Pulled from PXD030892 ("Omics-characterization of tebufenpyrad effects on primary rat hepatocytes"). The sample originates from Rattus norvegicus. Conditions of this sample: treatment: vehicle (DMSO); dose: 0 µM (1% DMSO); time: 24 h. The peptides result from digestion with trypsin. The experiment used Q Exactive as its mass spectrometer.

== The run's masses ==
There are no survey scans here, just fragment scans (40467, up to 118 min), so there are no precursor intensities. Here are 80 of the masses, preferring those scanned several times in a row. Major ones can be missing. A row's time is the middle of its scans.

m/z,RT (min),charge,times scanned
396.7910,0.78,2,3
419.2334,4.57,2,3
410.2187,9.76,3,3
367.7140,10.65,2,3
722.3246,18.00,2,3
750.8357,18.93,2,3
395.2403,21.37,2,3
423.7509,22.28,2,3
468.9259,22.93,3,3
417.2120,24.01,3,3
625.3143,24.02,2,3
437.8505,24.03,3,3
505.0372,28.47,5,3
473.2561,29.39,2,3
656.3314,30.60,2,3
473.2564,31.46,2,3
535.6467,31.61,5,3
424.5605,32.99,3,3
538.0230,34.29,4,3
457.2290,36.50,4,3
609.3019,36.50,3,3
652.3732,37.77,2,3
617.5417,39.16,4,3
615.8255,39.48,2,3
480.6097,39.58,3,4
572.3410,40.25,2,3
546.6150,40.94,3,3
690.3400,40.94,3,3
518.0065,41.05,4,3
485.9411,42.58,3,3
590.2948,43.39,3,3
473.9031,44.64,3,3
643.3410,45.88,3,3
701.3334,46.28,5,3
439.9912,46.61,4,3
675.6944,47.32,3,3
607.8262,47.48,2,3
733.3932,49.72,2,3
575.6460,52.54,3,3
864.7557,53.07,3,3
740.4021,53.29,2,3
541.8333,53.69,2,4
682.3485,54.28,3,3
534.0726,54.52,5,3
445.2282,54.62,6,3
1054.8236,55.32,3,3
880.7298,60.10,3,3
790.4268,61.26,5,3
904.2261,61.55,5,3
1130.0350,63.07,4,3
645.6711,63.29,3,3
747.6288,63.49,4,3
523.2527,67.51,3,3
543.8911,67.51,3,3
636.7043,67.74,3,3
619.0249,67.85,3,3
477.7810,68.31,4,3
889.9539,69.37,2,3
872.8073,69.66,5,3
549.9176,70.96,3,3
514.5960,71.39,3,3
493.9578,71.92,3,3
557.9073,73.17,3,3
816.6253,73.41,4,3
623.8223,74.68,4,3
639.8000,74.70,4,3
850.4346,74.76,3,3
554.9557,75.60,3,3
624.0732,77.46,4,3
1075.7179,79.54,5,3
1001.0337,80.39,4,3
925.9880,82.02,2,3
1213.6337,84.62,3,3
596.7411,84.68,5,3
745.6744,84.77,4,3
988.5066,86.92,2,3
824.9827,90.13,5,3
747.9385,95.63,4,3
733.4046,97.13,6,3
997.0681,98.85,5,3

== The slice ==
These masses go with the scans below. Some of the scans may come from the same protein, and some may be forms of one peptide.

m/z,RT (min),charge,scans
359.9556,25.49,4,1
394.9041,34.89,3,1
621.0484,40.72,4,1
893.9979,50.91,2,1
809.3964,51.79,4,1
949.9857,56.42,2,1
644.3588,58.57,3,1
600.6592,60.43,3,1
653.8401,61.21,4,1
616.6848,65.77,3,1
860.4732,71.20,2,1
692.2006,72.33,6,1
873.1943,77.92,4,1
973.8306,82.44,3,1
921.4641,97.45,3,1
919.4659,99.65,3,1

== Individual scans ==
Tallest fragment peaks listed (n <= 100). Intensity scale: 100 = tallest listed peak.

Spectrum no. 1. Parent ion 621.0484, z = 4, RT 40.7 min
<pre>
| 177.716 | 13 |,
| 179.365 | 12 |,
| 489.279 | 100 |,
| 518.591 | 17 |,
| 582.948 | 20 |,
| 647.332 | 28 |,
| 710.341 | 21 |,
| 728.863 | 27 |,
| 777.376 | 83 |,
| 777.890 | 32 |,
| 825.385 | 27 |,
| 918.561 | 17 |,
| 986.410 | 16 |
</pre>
Suggested sequence: MSPPLEASDPYSNDPMRHPALR
How sure: 60%
Close rivals: none in contention
Source protein: Sulfite oxidase, mitochondrial (Suox, Q07116), if the peptide is right
Ions assigned:
489.279 → y8^2+
777.376 → y13^2+
647.332 → y11^2+
728.863 → y12^2+
518.591 → y13^3+

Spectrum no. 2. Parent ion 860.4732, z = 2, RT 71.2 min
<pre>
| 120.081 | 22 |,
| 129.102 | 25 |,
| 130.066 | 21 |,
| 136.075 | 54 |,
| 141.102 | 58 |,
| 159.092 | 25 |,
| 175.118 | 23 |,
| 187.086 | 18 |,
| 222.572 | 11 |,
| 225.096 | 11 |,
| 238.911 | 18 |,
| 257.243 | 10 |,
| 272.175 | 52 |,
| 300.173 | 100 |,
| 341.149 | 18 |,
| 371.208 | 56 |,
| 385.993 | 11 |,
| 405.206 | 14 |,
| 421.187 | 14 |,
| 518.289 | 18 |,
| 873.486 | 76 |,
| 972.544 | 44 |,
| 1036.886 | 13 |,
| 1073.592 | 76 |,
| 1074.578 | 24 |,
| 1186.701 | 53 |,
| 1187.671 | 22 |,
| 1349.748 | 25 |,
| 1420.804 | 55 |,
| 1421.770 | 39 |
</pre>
Suggested sequence: LWAYLTVNQLLTER
How sure: 99%
Close rivals: none in contention
Source protein: Inter-alpha-trypsin inhibitor heavy chain 2 (Itih2, A0A8I5ZVC4)
Ions assigned:
300.173 → b2
1073.592 → y9
873.486 → y7
371.208 → b3
1420.804 → y12
136.075 → immonium Y
1186.701 → y10
272.175 → a2
972.544 → y8
159.092 → immonium W
1349.748 → y11
175.118 → y1
518.289 → y4
405.206 → y3
421.187 → internal WAY

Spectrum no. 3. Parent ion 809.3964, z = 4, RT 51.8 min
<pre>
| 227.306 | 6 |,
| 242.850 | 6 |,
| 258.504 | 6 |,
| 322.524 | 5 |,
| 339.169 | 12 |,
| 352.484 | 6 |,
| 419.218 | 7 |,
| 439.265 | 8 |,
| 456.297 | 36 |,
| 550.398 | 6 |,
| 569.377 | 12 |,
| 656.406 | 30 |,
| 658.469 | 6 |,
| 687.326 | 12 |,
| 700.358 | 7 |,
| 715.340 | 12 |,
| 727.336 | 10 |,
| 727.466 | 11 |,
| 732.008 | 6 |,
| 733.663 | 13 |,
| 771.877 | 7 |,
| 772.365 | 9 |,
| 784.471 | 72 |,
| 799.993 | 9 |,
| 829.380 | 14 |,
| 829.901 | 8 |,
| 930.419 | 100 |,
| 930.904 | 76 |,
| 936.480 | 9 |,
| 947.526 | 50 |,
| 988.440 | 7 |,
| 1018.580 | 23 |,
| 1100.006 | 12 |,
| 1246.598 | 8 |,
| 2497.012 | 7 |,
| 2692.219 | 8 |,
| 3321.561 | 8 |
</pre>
Suggested sequence: LRETEAHVC(+57.02)FEGLDSDPTGTAYGASIPLAR selected as M+1
How sure: 90%
Close rivals: none in contention
Source protein: Sulfite oxidase, mitochondrial (Suox, Q07116)
Ions assigned:
930.419 → b16^2+
784.471 → y8
947.526 → y9
456.297 → y4
656.406 → y6
1018.580 → y10
829.380 → b14^2+
569.377 → y5
715.340 → b12^2+
1100.006 → b20-NH3^2+
936.480 → b8
439.265 → y4-NH3
771.877 → b13^2+
419.218 → b7^2+
700.358 → b6

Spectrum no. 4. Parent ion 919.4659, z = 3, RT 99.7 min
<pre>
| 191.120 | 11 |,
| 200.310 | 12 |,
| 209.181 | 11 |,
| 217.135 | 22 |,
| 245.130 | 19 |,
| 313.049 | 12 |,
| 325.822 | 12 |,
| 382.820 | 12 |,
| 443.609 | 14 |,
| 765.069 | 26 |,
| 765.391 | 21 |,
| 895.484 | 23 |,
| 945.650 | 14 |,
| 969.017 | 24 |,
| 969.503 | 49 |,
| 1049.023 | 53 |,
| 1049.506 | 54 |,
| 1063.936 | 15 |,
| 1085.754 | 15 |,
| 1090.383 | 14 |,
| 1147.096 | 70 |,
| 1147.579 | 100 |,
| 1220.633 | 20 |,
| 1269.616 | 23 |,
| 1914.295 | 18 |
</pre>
Suggested sequence: AFPFPVC(+57.02)FGQDVDAAFGAALVMLRR selected as M+1
How sure: 60%
Close rivals: none in contention
Source protein: Sedoheptulokinase (Shpk, A6HGI8), if the peptide is right
Ions assigned:
1147.096 → y21^2+
969.017 → y18^2+
895.484 → y17^2+
1220.633 → y22^2+
191.120 → a2

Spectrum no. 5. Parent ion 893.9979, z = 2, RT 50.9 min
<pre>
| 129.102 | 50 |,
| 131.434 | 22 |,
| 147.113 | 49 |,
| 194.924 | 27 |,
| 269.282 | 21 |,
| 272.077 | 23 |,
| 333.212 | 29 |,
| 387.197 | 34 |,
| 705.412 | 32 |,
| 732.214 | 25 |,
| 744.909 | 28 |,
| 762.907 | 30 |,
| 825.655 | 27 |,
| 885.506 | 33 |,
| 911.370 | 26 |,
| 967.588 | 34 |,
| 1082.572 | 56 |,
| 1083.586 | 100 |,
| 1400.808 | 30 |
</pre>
Suggested sequence: (+42.01)-TSRPVTLGIDLGTTSVK
How sure: 90%
Close rivals: none in contention
Source protein: Sedoheptulokinase (Shpk, A6HGI8)
Ions assigned:
1082.572 → b10
129.102 → y1-H2O
147.113 → y1
387.197 → b3
705.412 → y7
1400.808 → y14
762.907 → b15-NH3^2+
333.212 → y3

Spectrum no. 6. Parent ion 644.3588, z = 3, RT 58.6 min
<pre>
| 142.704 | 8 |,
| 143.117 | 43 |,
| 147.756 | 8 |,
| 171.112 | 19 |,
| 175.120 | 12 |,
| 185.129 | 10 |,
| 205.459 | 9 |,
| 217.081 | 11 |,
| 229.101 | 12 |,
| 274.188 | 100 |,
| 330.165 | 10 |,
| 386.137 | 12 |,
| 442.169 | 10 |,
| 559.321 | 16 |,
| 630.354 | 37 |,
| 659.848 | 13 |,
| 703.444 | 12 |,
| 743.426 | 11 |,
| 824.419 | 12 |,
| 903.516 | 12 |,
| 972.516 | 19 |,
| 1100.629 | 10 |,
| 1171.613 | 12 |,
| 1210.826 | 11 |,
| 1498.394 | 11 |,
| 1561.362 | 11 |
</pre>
Suggested sequence: VAISELFAKNDLAAVDVR
How sure: 90%
Close rivals: none in contention
Source protein: Nucleolin (Ncl, P13383)
Ions assigned:
274.188 → y2
143.117 → a2
630.354 → y6
171.112 → b2
972.516 → y9
559.321 → y5
659.848 → y12^2+
175.120 → y1
1171.613 → b11-NH3
217.081 → internal SE
743.426 → y7
185.129 → internal AI
330.165 → internal ISE

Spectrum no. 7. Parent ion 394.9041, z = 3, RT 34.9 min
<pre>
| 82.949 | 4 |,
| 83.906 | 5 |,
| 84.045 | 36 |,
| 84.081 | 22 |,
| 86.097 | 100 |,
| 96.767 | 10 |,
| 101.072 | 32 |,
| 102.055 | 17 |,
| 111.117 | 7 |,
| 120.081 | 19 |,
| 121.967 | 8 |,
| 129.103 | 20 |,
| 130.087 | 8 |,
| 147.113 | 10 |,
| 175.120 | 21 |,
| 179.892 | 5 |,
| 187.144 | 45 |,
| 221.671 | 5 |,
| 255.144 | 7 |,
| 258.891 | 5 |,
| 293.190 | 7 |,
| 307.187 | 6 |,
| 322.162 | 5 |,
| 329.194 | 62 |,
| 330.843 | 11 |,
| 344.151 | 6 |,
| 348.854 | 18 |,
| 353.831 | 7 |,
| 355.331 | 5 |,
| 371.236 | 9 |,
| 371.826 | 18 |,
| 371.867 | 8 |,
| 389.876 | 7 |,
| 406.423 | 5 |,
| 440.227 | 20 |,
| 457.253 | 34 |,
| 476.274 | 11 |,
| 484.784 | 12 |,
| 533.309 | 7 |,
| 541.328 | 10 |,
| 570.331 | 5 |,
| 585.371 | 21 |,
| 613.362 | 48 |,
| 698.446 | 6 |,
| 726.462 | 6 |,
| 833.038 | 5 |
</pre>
Suggested sequence: TIRLELQGPR
How sure: 99%
Close rivals: none in contention
Source protein: Nucleolin (Ncl, P13383)
Ions assigned:
86.097 → immonium L/I
329.194 → y3
613.362 → b5
187.144 → a2
84.045 → immonium E-H2O
457.253 → y4
101.072 → immonium Q
175.120 → y1
585.371 → a5
440.227 → y4-NH3
102.055 → immonium E
484.784 → y8^2+
476.274 → y8-NH3^2+
541.328 → y9^2+
371.236 → b3
255.144 → y2-NH3
726.462 → b6
307.187 → b5^2+
570.331 → y5

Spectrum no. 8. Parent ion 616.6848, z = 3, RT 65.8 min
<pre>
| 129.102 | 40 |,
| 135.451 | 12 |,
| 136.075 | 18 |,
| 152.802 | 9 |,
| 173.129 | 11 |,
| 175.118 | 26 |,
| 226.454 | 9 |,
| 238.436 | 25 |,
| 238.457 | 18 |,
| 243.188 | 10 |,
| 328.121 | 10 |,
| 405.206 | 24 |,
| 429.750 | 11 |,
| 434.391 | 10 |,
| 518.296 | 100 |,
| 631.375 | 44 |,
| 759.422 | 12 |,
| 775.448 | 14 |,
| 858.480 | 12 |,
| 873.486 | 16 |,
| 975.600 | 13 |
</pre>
Against scan 2, this peptide measures about 128.10 Da heavier. Recurring here: scan 2's y1, y3, y4 and y7.
Suggested sequence: KLWAYLTVNQLLTER
How sure: 99%
Close rivals: none in contention
Source protein: Inter-alpha-trypsin inhibitor heavy chain 2 (Itih2, A0A8I5ZVC4)
Ions assigned:
518.296 → y4
631.375 → y5
175.118 → y1
405.206 → y3
136.075 → immonium Y
873.486 → y7
775.448 → b6
759.422 → y6
858.480 → b7-H2O
429.750 → b7-H2O^2+

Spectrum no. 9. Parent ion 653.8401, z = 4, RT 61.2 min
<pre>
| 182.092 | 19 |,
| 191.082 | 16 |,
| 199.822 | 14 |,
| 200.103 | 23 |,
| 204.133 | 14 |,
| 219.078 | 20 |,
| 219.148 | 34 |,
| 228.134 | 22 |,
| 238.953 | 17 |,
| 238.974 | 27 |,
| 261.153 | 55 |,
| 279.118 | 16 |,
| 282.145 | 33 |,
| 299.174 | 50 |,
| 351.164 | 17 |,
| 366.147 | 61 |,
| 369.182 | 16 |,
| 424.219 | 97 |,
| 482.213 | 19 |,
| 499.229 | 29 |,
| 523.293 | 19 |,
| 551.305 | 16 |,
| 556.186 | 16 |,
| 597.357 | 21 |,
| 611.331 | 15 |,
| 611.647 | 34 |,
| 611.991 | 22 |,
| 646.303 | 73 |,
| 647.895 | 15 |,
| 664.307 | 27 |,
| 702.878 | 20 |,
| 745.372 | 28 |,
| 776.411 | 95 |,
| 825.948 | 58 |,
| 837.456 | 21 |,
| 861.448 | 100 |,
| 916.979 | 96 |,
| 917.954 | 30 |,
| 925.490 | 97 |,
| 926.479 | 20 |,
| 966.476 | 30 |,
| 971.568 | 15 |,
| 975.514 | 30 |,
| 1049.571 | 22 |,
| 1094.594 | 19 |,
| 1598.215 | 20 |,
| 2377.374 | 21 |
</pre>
Suggested sequence: QAVSMFVQAVEEAKKEGGTVVYGGK
How sure: 99%
Close rivals: none in contention
Source protein: Alpha-aminoadipic semialdehyde dehydrogenase (Aldh7a1, Q64057)
Ions assigned:
861.448 → y17^2+
424.219 → y4
925.490 → y18^2+
916.979 → b17^2+
776.411 → y15^2+
646.303 → b6-H2O
366.147 → internal SMF
825.948 → y16^2+
261.153 → y3
299.174 → b3
611.647 → b17^3+
282.145 → b3-NH3
966.476 → y10
499.229 → b5-H2O
745.372 → b7-H2O
664.307 → b6
200.103 → b2
228.134 → internal VQ
837.456 → y9
702.878 → y14-H2O^2+
523.293 → y5
1094.594 → y11
182.092 → b2-H2O
369.182 → b4-NH3
279.118 → internal MF
204.133 → y2

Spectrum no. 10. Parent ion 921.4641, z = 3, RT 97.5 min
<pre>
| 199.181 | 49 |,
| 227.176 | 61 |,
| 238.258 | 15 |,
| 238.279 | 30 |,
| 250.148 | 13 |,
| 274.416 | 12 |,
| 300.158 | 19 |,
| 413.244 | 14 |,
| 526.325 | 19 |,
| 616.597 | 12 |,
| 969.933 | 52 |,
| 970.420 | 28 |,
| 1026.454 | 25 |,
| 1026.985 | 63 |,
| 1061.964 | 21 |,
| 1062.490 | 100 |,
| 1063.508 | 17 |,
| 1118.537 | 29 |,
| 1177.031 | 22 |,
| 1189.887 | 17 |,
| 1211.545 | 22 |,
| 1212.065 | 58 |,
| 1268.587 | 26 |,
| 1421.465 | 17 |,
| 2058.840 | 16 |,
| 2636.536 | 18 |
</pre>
Suggested sequence: LLIADLAISAC(+57.02)EFMFEETRN(+0.98)YVR
How sure: 35%
Close rivals: LLIADLAISAC(+57.02)EFMFEETRNYVR selected as M+1 (25%)
The extra dalton could be deamidation or an isotope peak.
Source protein: Long-chain specific acyl-CoA dehydrogenase, mitochondrial (Acadl, P15650), if the peptide is right
Ions assigned (top candidate):
1062.490 → y17^2+
227.176 → b2
1212.065 → y20^2+
199.181 → a2
970.420 → y15^2+
1268.587 → y21^2+
526.325 → b5
300.158 → internal IAD
413.244 → internal LIAD

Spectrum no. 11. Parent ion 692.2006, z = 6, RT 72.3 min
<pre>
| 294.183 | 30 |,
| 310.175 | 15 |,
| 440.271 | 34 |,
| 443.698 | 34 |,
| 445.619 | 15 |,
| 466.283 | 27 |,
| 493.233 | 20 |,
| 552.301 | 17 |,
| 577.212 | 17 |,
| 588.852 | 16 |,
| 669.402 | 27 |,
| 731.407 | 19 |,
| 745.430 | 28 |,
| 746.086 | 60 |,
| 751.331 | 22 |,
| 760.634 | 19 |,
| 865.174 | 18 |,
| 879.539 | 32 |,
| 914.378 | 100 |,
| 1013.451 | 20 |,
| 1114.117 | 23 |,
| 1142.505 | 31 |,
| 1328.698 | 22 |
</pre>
Suggested sequence: VMDHPGNYVEPTIVTGLVHDAPIVHKETFAPILYVFK selected as M+1
How sure: 60%
Close rivals: none in contention
Source protein: Alpha-aminoadipic semialdehyde dehydrogenase (Aldh7a1, Q64057), if the peptide is right
Ions assigned:
914.378 → b8
440.271 → y7^2+
879.539 → y7
1142.505 → b10
294.183 → y2
669.402 → y5
751.331 → b7
1013.451 → b9

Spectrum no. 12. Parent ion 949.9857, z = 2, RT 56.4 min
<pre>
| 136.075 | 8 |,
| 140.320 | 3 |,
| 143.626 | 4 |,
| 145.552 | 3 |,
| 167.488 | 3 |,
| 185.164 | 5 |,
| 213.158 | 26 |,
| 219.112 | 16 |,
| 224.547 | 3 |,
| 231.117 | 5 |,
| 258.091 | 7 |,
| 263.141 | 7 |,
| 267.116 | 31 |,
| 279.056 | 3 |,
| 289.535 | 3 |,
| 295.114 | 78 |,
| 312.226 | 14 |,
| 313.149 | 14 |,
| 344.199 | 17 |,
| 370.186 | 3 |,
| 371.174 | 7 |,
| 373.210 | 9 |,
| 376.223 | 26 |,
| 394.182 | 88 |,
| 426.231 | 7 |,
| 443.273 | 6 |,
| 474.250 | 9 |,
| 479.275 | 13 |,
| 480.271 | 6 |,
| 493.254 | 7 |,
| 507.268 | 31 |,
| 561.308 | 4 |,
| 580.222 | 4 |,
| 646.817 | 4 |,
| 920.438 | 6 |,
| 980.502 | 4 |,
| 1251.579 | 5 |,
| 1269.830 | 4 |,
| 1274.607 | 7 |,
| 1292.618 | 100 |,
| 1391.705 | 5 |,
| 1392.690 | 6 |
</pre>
Suggested sequence: YMVLVPSQLYTETPEK selected as M+1
How sure: 55%
Close rivals: none in contention
Ions assigned:
394.182 → b3
295.114 → b2
507.268 → b4
267.116 → a2
479.275 → a4
474.250 → y4
373.210 → y3
136.075 → immonium Y
443.273 → internal MVLV
1391.705 → y12
231.117 → internal MV
646.817 → y11^2+
980.502 → y8

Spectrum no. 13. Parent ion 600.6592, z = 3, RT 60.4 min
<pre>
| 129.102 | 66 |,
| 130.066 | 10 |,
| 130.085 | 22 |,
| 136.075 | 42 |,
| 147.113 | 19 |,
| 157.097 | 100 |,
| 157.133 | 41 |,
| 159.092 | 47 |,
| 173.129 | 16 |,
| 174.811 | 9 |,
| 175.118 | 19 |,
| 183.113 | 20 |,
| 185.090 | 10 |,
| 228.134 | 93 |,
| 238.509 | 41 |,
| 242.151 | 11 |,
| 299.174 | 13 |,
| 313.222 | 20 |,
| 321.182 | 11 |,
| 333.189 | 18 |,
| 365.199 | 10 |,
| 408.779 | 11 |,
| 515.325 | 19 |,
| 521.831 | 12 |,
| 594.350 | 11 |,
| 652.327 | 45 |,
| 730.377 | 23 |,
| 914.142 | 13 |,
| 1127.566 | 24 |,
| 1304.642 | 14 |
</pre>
Suggested sequence: VGAIGVSGQMHGILFWK
How sure: 90%
Close rivals: none in contention
Source protein: Sedoheptulokinase (Shpk, A6HGI8)
Ions assigned:
157.097 → b2
228.134 → b3
129.102 → a2
159.092 → immonium W
652.327 → y11^2+
730.377 → y13^2+
130.085 → y1-NH3
147.113 → y1
333.189 → y2
242.151 → internal GAI

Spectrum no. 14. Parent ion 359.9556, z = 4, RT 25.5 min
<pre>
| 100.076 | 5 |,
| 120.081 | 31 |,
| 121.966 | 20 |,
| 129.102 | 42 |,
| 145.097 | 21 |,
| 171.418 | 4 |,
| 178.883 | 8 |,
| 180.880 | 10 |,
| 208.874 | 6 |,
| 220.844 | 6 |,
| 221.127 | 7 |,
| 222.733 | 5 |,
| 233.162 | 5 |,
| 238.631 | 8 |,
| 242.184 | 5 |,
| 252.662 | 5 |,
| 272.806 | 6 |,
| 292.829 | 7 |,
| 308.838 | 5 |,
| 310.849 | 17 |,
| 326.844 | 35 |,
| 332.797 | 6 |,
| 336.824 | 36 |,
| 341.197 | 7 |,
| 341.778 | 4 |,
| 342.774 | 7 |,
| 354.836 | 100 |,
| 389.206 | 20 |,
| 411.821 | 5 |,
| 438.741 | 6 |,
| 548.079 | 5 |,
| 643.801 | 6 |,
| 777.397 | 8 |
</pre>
Suggested sequence: ATFIKVPQNPHGK
How sure: 90%
Close rivals: none in contention
Source protein: Nucleolin (Ncl, P13383)
Ions assigned:
129.102 → y1-H2O
120.081 → immonium F
145.097 → a2
389.206 → y7^2+
777.397 → y7
292.829 → y8^3+
341.197 → y3
438.741 → y8^2+

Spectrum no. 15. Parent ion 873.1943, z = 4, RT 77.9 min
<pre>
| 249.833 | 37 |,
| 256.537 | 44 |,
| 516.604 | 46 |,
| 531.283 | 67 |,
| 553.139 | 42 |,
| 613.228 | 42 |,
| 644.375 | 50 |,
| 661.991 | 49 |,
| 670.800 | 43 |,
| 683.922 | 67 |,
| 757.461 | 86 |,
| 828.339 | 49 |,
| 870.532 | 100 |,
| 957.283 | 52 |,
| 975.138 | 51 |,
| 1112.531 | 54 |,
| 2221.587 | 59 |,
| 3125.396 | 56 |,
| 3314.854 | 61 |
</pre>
Suggested sequence: DVLFLKDC(+57.02)VGSEVENAC(+57.02)ANPAAGTVILLENLR selected as M+2
How sure: 40%
Close rivals: DVLFLKDC(+57.02)VGSEVENAC(+57.02)AN(+0.98)PAAGTVILLENLR selected as M+1 (10%); DVLFLKDC(+57.02)VGSEVEN(+0.98)AC(+57.02)ANPAAGTVILLENLR selected as M+1 (10%)
The extra dalton could be deamidation or an isotope peak.
Source protein: Phosphoglycerate kinase 1 (Pgk1, P16617), if the peptide is right
Ions assigned (top candidate):
870.532 → y7
757.461 → y6
531.283 → y4
644.375 → y5

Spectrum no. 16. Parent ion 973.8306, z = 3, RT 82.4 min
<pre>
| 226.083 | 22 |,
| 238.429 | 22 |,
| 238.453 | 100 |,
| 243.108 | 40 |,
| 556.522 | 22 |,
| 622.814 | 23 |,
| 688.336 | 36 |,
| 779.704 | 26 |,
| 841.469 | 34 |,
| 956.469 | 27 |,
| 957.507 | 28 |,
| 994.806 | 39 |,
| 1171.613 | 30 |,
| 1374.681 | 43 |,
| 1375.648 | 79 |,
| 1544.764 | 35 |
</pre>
Suggested sequence: QNIQDNISLFSLGIGFDVDYDFLKR selected as M+2
How sure: 55%
Close rivals: none in contention
Source protein: Inter-alpha-trypsin inhibitor heavy chain 2 (Itih2, A0A8I5ZVC4), if the peptide is right
Ions assigned:
1374.681 → y11
243.108 → b2
1544.764 → y13
841.469 → y6
956.469 → y7
226.083 → b2-NH3

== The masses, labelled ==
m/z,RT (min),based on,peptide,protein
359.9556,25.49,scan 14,ATFIKVPQNPHGK,Ncl
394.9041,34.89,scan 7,TIRLELQGPR,Ncl
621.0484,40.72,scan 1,MSPPLEASDPYSNDPMRHPALR (uncertain),"Suox, if the peptide is right"
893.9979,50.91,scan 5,(+42.01)-TSRPVTLGIDLGTTSVK,Shpk
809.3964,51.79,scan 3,LRETEAHVC(+57.02)FEGLDSDPTGTAYGASIPLAR selected as M+1,Suox
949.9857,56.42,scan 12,YMVLVPSQLYTETPEK selected as M+1 (uncertain),-
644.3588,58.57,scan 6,VAISELFAKNDLAAVDVR,Ncl
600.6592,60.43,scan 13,VGAIGVSGQMHGILFWK,Shpk
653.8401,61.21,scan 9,QAVSMFVQAVEEAKKEGGTVVYGGK,Aldh7a1
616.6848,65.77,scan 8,KLWAYLTVNQLLTER,Itih2
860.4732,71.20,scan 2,LWAYLTVNQLLTER,Itih2
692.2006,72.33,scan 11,VMDHPGNYVEPTIVTGLVHDAPIVHKETFAPILYVFK selected as M+1 (uncertain),"Aldh7a1, if the peptide is right"
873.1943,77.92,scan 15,DVLFLKDC(+57.02)VGSEVENAC(+57.02)ANPAAGTVILLENLR selected as M+2 (only a guess),"Pgk1, if the peptide is right"
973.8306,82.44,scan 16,QNIQDNISLFSLGIGFDVDYDFLKR selected as M+2 (uncertain),"Itih2, if the peptide is right"
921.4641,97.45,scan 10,LLIADLAISAC(+57.02)EFMFEETRN(+0.98)YVR (only a guess),"Acadl, if the peptide is right"
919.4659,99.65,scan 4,AFPFPVC(+57.02)FGQDVDAAFGAALVMLRR selected as M+1 (uncertain),"Shpk, if the peptide is right"

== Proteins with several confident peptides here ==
- Scans 2 and 8: 2 peptides of Inter-alpha-trypsin inhibitor heavy chain 2 (Itih2, A0A8I5ZVC4). These scans cover residues 586-600 of its 950 residues. Scan 16 may belong here too.
- Scans 5 and 13: 2 peptides of Sedoheptulokinase (Shpk, A6HGI8). These scans cover residues 2-18 and 82-98 of its 472 residues. Scan 4 may belong here too.
- Scans 6, 7 and 14: 3 peptides of Nucleolin (Ncl, P13383). These scans cover residues 329-346, 512-524 and 555-564 of its 713 residues.